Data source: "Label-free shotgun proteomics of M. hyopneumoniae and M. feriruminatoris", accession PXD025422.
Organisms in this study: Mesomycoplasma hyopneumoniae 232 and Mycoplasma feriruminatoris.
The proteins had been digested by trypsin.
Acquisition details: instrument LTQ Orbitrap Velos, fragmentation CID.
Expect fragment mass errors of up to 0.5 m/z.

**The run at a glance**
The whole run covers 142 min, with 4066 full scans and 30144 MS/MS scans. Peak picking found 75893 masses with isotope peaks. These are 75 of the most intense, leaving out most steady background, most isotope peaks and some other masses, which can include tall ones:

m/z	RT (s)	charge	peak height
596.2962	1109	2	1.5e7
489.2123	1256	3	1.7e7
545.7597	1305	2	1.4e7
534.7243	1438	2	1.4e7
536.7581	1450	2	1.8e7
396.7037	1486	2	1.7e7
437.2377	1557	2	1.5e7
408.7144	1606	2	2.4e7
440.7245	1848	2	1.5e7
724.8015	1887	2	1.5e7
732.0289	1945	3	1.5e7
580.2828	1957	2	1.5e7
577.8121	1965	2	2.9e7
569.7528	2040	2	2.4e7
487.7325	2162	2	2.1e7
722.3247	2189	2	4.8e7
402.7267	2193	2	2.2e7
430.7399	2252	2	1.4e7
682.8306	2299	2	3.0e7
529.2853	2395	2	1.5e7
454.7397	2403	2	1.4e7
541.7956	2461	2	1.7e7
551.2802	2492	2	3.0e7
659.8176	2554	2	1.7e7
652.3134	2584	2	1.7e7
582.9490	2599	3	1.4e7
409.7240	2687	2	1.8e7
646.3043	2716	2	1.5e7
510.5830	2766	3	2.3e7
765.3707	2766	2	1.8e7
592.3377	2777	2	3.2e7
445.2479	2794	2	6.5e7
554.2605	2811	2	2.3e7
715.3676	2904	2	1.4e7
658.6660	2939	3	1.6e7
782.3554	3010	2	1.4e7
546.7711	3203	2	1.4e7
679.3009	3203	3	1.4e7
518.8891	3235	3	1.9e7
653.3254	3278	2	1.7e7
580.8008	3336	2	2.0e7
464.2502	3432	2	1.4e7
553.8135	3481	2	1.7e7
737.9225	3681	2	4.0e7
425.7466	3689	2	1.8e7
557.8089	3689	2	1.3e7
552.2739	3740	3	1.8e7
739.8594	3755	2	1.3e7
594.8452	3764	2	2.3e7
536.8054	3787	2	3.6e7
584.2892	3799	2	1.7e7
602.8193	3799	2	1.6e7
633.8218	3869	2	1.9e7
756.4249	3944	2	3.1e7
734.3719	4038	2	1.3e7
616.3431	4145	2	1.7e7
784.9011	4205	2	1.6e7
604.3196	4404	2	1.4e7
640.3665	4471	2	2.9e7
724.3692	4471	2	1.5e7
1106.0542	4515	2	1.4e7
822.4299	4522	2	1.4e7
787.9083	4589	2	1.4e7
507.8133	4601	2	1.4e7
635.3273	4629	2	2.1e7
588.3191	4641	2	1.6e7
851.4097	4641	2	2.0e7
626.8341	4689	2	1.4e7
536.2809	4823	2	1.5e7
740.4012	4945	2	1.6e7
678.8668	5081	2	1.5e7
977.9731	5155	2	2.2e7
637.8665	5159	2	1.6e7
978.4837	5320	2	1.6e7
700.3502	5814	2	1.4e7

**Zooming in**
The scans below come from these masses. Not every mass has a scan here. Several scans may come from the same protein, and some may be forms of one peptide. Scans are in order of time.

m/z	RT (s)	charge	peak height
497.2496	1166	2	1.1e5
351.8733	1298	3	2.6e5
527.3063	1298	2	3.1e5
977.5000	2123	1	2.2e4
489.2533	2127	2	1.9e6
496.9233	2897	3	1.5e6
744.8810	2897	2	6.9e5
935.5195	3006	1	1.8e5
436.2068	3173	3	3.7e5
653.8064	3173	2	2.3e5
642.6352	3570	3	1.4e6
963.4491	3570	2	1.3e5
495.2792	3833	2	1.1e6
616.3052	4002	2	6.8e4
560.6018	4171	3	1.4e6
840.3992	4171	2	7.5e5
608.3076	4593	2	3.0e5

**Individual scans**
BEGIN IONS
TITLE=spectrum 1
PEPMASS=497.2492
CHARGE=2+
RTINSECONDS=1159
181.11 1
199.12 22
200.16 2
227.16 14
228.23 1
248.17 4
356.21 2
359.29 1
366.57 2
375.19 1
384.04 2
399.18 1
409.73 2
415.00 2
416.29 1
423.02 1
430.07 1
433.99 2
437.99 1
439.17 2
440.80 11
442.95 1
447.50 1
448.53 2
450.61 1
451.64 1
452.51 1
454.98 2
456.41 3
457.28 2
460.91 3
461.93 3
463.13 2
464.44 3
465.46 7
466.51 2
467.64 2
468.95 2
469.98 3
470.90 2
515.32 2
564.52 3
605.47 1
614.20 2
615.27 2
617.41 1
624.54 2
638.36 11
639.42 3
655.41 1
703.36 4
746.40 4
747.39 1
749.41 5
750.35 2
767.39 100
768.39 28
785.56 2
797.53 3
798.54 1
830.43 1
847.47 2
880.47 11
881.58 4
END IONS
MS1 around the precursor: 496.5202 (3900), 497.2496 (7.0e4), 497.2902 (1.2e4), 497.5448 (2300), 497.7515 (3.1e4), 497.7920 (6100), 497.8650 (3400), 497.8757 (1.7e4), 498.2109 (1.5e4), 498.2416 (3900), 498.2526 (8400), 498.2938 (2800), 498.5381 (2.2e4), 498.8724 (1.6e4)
ID: IIEM(ox)NETK (secure, 99%)
Protein: Transcription termination/antitermination protein NusG (nusG, Q5ZZQ0, Mesomycoplasma hyopneumoniae)
Assigned peaks:
- 199.12: a2
- 227.16: b2
- 248.17: y2
- 440.80: y7++
- 638.36: y5
- 639.42: y5 isotope
- 746.40: b6
- 747.39: b6 isotope
- 749.41: y6-H2O
- 767.39: y6
- 768.39: y6 isotope
- 847.47: b7
- 880.47: y7
- 881.58: y7 isotope

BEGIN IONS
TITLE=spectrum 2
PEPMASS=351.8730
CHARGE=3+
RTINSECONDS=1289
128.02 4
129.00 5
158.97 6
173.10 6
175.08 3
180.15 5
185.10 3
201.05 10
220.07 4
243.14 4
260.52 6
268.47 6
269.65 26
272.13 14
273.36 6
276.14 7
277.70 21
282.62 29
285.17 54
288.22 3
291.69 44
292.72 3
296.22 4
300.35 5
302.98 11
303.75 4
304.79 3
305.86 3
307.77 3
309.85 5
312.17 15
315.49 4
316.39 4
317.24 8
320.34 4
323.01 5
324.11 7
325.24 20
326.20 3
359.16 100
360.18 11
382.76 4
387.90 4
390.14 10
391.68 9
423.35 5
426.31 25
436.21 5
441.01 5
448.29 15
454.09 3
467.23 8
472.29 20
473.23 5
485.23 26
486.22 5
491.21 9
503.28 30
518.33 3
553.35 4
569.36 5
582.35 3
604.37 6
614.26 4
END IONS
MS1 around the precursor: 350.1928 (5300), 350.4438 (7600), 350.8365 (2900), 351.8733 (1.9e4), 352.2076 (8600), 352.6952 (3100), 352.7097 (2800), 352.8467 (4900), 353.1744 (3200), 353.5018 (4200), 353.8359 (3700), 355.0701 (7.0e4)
ID: GTKPTPISPR (secure, 99%)
Protein: Transcription termination/antitermination protein NusG (nusG, Q5ZZQ0, Mesomycoplasma hyopneumoniae)
Assigned peaks:
- 158.97: b2
- 175.08: y1
- 272.13: y2
- 282.62: b6-H2O++
- 285.17: y5++
- 291.69: b6++
- 359.16: y3
- 360.18: y3 isotope
- 391.68: b8++
- 448.29: y8++
- 472.29: y4
- 473.23: y4 isotope
- 485.23: b5
- 486.22: b5 isotope
- 569.36: y5
- 582.35: b6

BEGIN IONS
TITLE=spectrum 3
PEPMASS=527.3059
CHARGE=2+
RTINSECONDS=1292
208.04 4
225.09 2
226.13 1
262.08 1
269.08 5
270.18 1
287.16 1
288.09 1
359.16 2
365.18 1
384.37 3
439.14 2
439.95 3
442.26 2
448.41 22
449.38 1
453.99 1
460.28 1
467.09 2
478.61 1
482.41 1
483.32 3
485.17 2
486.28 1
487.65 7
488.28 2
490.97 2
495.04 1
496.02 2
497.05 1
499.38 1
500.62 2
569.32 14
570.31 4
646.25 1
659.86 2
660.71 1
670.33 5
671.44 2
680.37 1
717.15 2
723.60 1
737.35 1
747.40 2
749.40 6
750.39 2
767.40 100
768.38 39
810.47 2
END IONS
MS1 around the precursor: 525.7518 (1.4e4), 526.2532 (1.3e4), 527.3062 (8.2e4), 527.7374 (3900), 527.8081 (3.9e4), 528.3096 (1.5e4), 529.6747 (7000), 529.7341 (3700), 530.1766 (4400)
The same neutral mass as scan 2, at another charge and at about the same time. Shared peaks include that scan's b5, y3, y5 and y8++.
ID: GTKPTPISPR (secure, 99%)
Protein: Transcription termination/antitermination protein NusG (nusG, Q5ZZQ0, Mesomycoplasma hyopneumoniae)
Assigned peaks:
- 269.08: b3-H2O
- 359.16: y3
- 448.41: y8++
- 485.17: b5
- 569.32: y5
- 570.31: y5 isotope
- 670.33: y6
- 671.44: y6 isotope
- 749.40: y7-H2O
- 767.40: y7
- 768.38: y7 isotope

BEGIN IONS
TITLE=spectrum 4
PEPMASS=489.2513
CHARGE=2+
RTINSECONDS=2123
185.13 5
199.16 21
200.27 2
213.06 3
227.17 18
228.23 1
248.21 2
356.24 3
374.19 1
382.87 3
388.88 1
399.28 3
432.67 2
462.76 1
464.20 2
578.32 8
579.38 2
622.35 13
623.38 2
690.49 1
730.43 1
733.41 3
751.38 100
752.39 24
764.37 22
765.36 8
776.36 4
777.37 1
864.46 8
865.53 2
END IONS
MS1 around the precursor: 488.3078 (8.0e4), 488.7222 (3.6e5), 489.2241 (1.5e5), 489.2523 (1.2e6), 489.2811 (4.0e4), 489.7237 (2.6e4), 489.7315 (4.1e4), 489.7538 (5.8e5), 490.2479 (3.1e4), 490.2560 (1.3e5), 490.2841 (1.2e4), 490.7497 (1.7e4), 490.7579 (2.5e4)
Relative to scan 1, the neutral mass is about 16.00 Da lighter. Recurring here: that scan's b2 and y2. Shifted by that mass: that scan's b6 to 730.43, y5 to 622.35, y6 to 751.38, y7 to 864.46.
ID: IIEMNETK (secure, 98%)
Protein: Transcription termination/antitermination protein NusG (nusG, Q5ZZQ0, Mesomycoplasma hyopneumoniae)
Assigned peaks:
- 199.16: a2
- 227.17: b2
- 248.21: y2
- 356.24: b3
- 622.35: y5
- 623.38: y5 isotope
- 730.43: b6
- 733.41: y6-H2O
- 751.38: y6
- 752.39: y6 isotope
- 864.46: y7
- 865.53: y7 isotope

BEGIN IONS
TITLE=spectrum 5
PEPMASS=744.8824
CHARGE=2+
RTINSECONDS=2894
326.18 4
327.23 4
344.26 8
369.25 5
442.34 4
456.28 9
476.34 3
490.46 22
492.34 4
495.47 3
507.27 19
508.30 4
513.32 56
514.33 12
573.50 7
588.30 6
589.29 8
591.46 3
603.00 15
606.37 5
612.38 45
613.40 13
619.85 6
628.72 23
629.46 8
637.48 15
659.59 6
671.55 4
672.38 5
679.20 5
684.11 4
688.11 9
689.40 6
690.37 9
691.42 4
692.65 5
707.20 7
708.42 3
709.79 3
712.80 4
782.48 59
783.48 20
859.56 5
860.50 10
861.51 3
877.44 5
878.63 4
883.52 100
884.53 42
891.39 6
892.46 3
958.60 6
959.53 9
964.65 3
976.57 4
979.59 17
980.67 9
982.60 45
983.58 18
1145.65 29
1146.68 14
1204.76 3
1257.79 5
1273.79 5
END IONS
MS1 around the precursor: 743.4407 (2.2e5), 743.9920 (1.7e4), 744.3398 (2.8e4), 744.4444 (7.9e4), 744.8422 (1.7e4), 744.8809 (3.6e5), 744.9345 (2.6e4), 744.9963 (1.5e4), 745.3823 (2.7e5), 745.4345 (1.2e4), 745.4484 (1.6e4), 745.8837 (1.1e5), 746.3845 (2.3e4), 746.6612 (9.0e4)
ID: NTQYVTGLVGSHGR (secure, 99%)
Protein: Transcription termination/antitermination protein NusG (nusG, Q5ZZQ0, Mesomycoplasma hyopneumoniae)
Assigned peaks:
- 326.18: b3-H2O
- 344.26: b3
- 369.25: y3
- 442.34: y9++
- 456.28: y4
- 507.27: b4
- 508.30: b4 isotope
- 513.32: y5
- 514.33: y5 isotope
- 573.50: y11++
- 588.30: b5-H2O
- 589.29: b5-NH3
- 606.37: b5
- 612.38: y6
- 613.40: y6 isotope
- 637.48: y12++
- 688.11: y13++
- 689.40: b6-H2O
- 690.37: b6-NH3
- 691.42: b6-NH3 isotope
- 782.48: y8
- 783.48: y8 isotope
- 859.56: b8-H2O
- 860.50: b8-NH3
- 861.51: b8-NH3 isotope
- 877.44: b8
- 883.52: y9
- 884.53: y9 isotope
- 958.60: b9-H2O
- 959.53: b9-NH3
- 964.65: y10-H2O
- 976.57: b9
- 982.60: y10
- 983.58: y10 isotope
- 1145.65: y11
- 1146.68: y11 isotope
- 1257.79: b12
- 1273.79: y12

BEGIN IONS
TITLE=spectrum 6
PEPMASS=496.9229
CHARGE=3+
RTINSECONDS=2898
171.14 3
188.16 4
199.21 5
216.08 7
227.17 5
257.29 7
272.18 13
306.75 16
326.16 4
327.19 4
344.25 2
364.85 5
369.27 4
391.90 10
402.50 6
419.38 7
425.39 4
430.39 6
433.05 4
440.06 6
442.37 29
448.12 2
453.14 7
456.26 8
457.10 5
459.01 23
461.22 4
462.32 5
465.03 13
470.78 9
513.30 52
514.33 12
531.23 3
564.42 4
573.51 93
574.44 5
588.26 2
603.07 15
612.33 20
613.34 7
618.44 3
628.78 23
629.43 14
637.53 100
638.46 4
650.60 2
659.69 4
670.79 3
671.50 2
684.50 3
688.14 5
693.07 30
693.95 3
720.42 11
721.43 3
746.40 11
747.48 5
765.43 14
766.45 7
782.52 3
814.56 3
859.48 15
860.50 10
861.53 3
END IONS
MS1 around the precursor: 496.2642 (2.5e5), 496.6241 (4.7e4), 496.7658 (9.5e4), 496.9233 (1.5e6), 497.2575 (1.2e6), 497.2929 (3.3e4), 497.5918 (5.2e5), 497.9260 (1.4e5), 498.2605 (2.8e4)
The same neutral mass as scan 5, in a different charge state and at about the same time. The peaks in common include that scan's y3, y4, y5, y6, y8, y9++, y11++ and y12++.
ID: NTQYVTGLVGSHGR (secure, 99%)
Protein: Transcription termination/antitermination protein NusG (nusG, Q5ZZQ0, Mesomycoplasma hyopneumoniae)
Assigned peaks:
- 188.16: a2
- 216.08: b2
- 306.75: y6++
- 326.16: b3-H2O
- 344.25: b3
- 369.27: y3
- 391.90: y8++
- 442.37: y9++
- 456.26: y4
- 459.01: y13+++
- 513.30: y5
- 514.33: y5 isotope
- 573.51: y11++
- 588.26: b5-H2O
- 612.33: y6
- 613.34: y6 isotope
- 629.43: b12++
- 637.53: y12++
- 746.40: b7-H2O
- 747.48: b7-H2O isotope
- 765.43: y8-NH3
- 766.45: y8-NH3 isotope
- 782.52: y8
- 859.48: b8-H2O
- 860.50: b8-H2O isotope

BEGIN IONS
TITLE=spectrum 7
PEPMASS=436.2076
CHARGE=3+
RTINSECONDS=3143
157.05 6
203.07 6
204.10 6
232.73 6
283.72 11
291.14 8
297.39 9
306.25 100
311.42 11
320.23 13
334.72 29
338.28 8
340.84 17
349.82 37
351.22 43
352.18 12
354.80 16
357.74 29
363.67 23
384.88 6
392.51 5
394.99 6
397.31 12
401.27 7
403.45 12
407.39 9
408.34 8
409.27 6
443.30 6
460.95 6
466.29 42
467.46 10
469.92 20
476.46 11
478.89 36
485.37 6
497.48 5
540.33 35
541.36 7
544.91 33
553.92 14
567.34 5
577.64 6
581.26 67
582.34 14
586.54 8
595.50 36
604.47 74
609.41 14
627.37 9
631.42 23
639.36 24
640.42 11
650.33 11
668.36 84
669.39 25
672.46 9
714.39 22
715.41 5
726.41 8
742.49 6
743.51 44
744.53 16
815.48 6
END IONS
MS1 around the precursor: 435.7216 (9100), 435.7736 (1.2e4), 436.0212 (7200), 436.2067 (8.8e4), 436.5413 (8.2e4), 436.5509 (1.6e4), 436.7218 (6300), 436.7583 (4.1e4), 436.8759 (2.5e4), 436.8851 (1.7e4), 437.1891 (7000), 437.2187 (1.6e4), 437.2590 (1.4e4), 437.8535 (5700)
ID: VTHGPFSDDFGK (secure, 99%)
Protein: Transcription termination/antitermination protein NusG (nusG, Q5ZZQ0, Mesomycoplasma hyopneumoniae)
Assigned peaks:
- 291.14: y5++
- 311.42: b6-H2O++
- 320.23: b6++ or b3-H2O
- 334.72: y6++
- 338.28: b3
- 351.22: y3
- 352.18: y3 isotope
- 354.80: b7-H2O++
- 363.67: b7++
- 403.45: y11+++
- 466.29: y4
- 467.46: y4 isotope
- 469.92: b9-H2O++
- 478.89: b9++
- 485.37: y9++
- 553.92: y10++
- 581.26: y5
- 582.34: y5 isotope
- 604.47: y11++
- 639.36: b6
- 640.42: b6 isotope
- 650.33: y6-H2O
- 668.36: y6
- 669.39: y6 isotope
- 726.41: b7
- 815.48: y7

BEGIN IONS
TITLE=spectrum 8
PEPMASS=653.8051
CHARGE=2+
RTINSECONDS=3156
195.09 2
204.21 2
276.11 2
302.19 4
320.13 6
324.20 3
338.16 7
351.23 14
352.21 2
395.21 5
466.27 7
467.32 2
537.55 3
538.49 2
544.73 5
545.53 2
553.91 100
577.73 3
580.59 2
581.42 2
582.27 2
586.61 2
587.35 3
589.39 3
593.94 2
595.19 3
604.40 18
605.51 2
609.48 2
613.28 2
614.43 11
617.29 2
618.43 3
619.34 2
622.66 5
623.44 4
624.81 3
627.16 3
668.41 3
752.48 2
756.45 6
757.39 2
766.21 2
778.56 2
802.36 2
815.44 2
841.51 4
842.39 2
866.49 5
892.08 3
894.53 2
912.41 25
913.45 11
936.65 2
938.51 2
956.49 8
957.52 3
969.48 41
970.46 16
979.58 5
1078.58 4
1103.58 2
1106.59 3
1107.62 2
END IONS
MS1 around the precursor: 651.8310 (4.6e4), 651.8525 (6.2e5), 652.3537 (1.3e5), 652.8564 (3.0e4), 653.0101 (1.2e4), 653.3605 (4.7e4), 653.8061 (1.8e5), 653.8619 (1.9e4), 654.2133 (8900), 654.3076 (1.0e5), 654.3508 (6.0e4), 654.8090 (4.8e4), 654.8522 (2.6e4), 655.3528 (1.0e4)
The same neutral mass as scan 7, in a different charge state and at about the same time. Recurring here: scan 7's b3, y3, y4, y5, y6, y10++ and y11++.
ID: VTHGPFSDDFGK (secure, 99%)
Protein: Transcription termination/antitermination protein NusG (nusG, Q5ZZQ0, Mesomycoplasma hyopneumoniae)
Assigned peaks:
- 204.21: y2
- 338.16: b3
- 351.23: y3
- 352.21: y3 isotope
- 395.21: b4
- 466.27: y4
- 467.32: y4 isotope
- 553.91: y10++
- 581.42: y5
- 604.40: y11++
- 668.41: y6
- 841.51: b8
- 842.39: b8 isotope
- 912.41: y8
- 913.45: y8 isotope
- 956.49: b9
- 957.52: b9 isotope
- 969.48: y9
- 970.46: y9 isotope
- 1103.58: b10
- 1106.59: y10
- 1107.62: y10 isotope

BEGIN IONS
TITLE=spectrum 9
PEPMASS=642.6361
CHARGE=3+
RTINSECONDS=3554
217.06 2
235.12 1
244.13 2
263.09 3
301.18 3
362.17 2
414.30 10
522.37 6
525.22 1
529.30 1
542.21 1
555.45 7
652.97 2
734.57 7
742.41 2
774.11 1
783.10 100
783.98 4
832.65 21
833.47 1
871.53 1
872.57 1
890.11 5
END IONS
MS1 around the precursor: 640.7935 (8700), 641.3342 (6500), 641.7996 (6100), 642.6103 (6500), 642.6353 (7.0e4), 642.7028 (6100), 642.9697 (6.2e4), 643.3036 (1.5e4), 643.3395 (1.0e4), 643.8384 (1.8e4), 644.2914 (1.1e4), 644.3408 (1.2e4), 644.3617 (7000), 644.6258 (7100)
ID: FDVPYYEENPNKPGEK (probable, 90%)
Protein: Transcription termination/antitermination protein NusG (nusG, Q5ZZQ0, Mesomycoplasma hyopneumoniae)
Assigned peaks:
- 263.09: b2
- 555.45: y14+++
- 734.57: y12++
- 783.10: y13++
- 832.65: y14++
- 890.11: y15++

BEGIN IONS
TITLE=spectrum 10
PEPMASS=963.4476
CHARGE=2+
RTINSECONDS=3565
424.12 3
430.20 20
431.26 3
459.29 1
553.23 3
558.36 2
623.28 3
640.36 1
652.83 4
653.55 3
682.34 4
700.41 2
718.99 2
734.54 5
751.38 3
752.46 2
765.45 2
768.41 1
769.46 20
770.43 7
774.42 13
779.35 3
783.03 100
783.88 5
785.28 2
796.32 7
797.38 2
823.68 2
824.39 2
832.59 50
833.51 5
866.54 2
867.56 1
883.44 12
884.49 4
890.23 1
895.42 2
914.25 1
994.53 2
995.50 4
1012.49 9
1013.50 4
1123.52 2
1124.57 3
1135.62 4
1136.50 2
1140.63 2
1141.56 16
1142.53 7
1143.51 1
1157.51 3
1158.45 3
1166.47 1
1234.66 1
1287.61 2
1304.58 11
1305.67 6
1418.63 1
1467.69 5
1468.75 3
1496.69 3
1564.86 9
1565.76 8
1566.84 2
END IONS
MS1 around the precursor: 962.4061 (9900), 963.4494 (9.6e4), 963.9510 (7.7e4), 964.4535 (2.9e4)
Same neutral mass as scan 9, in a different charge state and at about the same time. Shared peaks include scan 9's y12++, y13++ and y14++.
ID: FDVPYYEENPNKPGEK (secure, 99%)
Protein: Transcription termination/antitermination protein NusG (nusG, Q5ZZQ0, Mesomycoplasma hyopneumoniae)
Assigned peaks:
- 430.20: y4
- 558.36: y5
- 652.83: y11++
- 734.54: y12++
- 751.38: y7-H2O
- 769.46: y7
- 770.43: y7 isotope
- 783.03: y13++
- 832.59: y14++
- 883.44: y8
- 884.49: y8 isotope
- 994.53: y9-H2O
- 995.50: y9-NH3
- 1012.49: y9
- 1013.50: y9 isotope
- 1123.52: y10-H2O
- 1124.57: y10-NH3
- 1141.56: y10
- 1142.53: y10 isotope
- 1157.51: b9
- 1287.61: y11-NH3
- 1304.58: y11
- 1305.67: y11 isotope
- 1467.69: y12
- 1496.69: b12
- 1564.86: y13
- 1565.76: y13 isotope

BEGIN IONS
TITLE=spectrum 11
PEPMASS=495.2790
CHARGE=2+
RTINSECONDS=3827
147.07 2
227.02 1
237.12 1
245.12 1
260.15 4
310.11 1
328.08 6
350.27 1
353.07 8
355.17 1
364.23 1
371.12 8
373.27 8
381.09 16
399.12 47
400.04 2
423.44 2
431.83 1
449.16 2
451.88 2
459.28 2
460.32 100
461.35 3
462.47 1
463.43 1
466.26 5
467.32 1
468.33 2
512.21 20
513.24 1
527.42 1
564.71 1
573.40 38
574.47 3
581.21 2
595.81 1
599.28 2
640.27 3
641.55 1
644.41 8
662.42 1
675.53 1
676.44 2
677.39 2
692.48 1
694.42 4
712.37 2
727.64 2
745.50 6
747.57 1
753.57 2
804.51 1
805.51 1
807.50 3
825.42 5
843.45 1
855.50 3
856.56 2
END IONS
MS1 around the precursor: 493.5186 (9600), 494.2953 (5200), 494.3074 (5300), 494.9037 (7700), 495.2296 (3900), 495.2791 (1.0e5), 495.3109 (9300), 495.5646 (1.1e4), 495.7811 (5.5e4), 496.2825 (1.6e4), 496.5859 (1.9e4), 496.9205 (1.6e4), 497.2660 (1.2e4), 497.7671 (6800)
ID: EDTAISLLK (secure, 99%)
Protein: Transcription termination/antitermination protein NusG (nusG, Q5ZZQ0, Mesomycoplasma hyopneumoniae)
Assigned peaks:
- 260.15: y2
- 328.08: b3-H2O
- 373.27: y3
- 399.12: b4-H2O
- 400.04: b4-H2O isotope
- 460.32: y4
- 461.35: y4 isotope
- 512.21: b5-H2O
- 513.24: b5-H2O isotope
- 573.40: y5
- 574.47: y5 isotope
- 599.28: b6-H2O
- 644.41: y6
- 712.37: b7-H2O
- 745.50: y7
- 825.42: b8-H2O

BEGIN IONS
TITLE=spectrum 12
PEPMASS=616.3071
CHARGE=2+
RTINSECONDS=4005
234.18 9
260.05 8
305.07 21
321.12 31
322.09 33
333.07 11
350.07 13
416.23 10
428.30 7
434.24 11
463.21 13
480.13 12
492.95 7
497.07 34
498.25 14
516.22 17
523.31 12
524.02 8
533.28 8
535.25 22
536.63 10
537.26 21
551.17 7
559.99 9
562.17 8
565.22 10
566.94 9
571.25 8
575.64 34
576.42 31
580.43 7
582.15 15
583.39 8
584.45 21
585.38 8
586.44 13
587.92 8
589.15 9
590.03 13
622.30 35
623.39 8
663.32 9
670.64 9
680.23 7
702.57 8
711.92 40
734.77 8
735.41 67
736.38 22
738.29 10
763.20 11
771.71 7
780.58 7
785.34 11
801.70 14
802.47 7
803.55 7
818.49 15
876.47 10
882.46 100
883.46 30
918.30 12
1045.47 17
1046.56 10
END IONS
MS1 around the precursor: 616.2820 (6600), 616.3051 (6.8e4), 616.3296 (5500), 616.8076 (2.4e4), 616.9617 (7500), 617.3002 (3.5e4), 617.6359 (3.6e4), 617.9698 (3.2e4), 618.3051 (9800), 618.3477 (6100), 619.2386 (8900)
ID: WYM(ox)ISTISSK (secure, 99%)
Protein: Transcription termination/antitermination protein NusG (nusG, Q5ZZQ0, Mesomycoplasma hyopneumoniae)
Assigned peaks:
- 234.18: y2
- 321.12: y3
- 322.09: a2
- 350.07: b2
- 416.23: y4-H2O
- 434.24: y4
- 497.07: b3
- 498.25: b3 isotope
- 523.31: y9++
- 535.25: y5
- 582.15: a4
- 622.30: y6
- 623.39: y6 isotope
- 680.23: b5-NH3
- 735.41: y7
- 736.38: y7 isotope
- 882.46: y8
- 883.46: y8 isotope
- 1045.47: y9
- 1046.56: y9 isotope

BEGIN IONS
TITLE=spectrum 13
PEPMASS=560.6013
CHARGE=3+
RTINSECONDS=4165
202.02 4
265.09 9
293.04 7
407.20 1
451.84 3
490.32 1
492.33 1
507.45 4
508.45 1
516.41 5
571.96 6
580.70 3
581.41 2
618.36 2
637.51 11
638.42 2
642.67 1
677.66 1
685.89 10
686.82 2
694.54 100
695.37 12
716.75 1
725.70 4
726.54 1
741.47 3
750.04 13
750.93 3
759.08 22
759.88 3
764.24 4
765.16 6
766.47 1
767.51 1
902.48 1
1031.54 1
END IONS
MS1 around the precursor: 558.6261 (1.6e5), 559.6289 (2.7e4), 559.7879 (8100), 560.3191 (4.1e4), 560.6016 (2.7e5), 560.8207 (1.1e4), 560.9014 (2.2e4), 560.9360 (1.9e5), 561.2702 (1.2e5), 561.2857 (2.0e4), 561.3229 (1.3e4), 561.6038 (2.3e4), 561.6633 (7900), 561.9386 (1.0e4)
ID: YENLEEHFQEITK (secure, 99%)
Protein: Transcription termination/antitermination protein NusG (nusG, Q5ZZQ0, Mesomycoplasma hyopneumoniae)
Assigned peaks:
- 265.09: a2
- 293.04: b2
- 451.84: y7++
- 507.45: y8-H2O++
- 516.41: y8++
- 571.96: y9-H2O++
- 580.70: y9++
- 637.51: y10++
- 694.54: y11++
- 750.04: y12-H2O++
- 759.08: y12++
- 765.16: y6
- 902.48: y7
- 1031.54: y8

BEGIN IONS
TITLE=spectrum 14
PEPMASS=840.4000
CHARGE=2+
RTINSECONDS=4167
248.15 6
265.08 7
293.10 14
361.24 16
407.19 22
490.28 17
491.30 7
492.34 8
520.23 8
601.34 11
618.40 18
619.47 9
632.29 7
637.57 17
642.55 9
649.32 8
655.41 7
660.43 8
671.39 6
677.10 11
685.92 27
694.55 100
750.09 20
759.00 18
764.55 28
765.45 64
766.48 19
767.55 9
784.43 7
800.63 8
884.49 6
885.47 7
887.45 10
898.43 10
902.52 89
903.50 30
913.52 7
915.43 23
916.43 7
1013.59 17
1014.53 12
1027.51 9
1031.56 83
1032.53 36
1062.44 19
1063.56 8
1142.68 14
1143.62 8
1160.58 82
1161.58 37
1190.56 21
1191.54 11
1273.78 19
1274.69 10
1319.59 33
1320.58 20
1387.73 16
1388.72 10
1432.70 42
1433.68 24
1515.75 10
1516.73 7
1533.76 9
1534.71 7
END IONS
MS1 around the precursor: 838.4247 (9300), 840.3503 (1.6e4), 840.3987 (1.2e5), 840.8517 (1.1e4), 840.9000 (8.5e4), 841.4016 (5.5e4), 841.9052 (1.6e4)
The same neutral mass as scan 13, at another charge and at about the same time. The peaks in common include that scan's b2, y6, y7, y8, y10++ and y11++.
ID: YENLEEHFQEITK (secure, 99%)
Protein: Transcription termination/antitermination protein NusG (nusG, Q5ZZQ0, Mesomycoplasma hyopneumoniae)
Assigned peaks:
- 248.15: y2
- 265.08: a2
- 293.10: b2
- 361.24: y3
- 407.19: b3
- 490.28: y4
- 491.30: y4 isotope
- 492.34: a4
- 520.23: b4
- 601.34: y5-NH3
- 618.40: y5
- 619.47: y5 isotope
- 632.29: b5-NH3
- 637.57: y10++
- 649.32: b5
- 660.43: b10++
- 694.55: y11++
- 750.09: y12-H2O++
- 765.45: y6
- 766.48: y6 isotope
- 884.49: y7-H2O
- 885.47: y7-NH3
- 887.45: a7
- 898.43: b7-NH3
- 902.52: y7
- 903.50: y7 isotope
- 915.43: b7
- 916.43: b7 isotope
- 1013.59: y8-H2O
- 1031.56: y8
- 1032.53: y8 isotope
- 1062.44: b8
- 1063.56: b8 isotope
- 1142.68: y9-H2O
- 1160.58: y9
- 1161.58: y9 isotope
- 1190.56: b9
- 1191.54: b9 isotope
- 1273.78: y10
- 1274.69: y10 isotope
- 1319.59: b10
- 1320.58: b10 isotope
- 1387.73: y11
- 1388.72: y11 isotope
- 1432.70: b11
- 1433.68: b11 isotope
- 1515.75: b12-H2O
- 1533.76: b12
- 1534.71: b12 isotope

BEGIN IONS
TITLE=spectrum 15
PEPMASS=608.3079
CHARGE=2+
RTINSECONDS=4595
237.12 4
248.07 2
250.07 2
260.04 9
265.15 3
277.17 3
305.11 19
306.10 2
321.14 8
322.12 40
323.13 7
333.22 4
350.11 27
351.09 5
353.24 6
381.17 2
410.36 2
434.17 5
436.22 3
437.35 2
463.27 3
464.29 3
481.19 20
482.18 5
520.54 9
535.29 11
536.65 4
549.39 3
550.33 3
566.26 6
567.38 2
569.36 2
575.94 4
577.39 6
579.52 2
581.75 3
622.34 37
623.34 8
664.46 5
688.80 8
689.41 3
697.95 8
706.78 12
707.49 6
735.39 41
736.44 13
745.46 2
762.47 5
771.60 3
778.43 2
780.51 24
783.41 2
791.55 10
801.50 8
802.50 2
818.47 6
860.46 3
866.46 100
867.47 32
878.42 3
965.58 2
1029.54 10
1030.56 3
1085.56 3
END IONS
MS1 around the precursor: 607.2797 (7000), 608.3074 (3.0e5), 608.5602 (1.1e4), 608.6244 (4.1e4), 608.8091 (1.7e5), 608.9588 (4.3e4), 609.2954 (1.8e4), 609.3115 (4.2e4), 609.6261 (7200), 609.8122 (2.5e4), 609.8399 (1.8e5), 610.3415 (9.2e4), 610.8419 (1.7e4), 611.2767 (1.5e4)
Compared with scan 12, the neutral mass is about 16.00 Da lighter. Recurring here: scan 12's b2, y3, y4, y5, y6 and y7. Moved by the same mass: that scan's b3 to 481.19, y8 to 866.46, y9 to 1029.54.
ID: WYMISTISSK (secure, 99%)
Protein: Transcription termination/antitermination protein NusG (nusG, Q5ZZQ0, Mesomycoplasma hyopneumoniae)
Assigned peaks:
- 321.14: y3
- 322.12: a2
- 350.11: b2
- 351.09: b2 isotope
- 434.17: y4
- 463.27: b3-H2O
- 481.19: b3
- 482.18: b3 isotope
- 535.29: y5
- 566.26: a4
- 622.34: y6
- 623.34: y6 isotope
- 735.39: y7
- 736.44: y7 isotope
- 866.46: y8
- 867.47: y8 isotope
- 1029.54: y9
- 1030.56: y9 isotope

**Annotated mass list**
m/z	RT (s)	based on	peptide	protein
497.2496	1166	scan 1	IIEM(ox)NETK	nusG
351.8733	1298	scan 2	GTKPTPISPR	nusG
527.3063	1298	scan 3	GTKPTPISPR	nusG
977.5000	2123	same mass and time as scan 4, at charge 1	IIEMNETK	nusG
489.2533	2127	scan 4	IIEMNETK	nusG
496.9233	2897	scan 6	NTQYVTGLVGSHGR	nusG
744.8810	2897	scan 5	NTQYVTGLVGSHGR	nusG
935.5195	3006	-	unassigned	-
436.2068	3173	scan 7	VTHGPFSDDFGK	nusG
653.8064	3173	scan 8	VTHGPFSDDFGK	nusG
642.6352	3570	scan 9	FDVPYYEENPNKPGEK	nusG
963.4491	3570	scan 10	FDVPYYEENPNKPGEK	nusG
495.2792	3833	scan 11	EDTAISLLK	nusG
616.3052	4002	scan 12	WYM(ox)ISTISSK	nusG
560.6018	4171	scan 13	YENLEEHFQEITK	nusG
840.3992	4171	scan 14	YENLEEHFQEITK	nusG
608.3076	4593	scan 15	WYMISTISSK	nusG

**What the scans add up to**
- Scans 1, 2, 3, 4, 5, 6, 7, 8, 9, 10, 11, 12, 13, 14 and 15: 8 peptides of Transcription termination/antitermination protein NusG (nusG, Q5ZZQ0, Mesomycoplasma hyopneumoniae). These scans cover residues 6-24, 29-57, 85-108 and 142-161 of its 190 residues.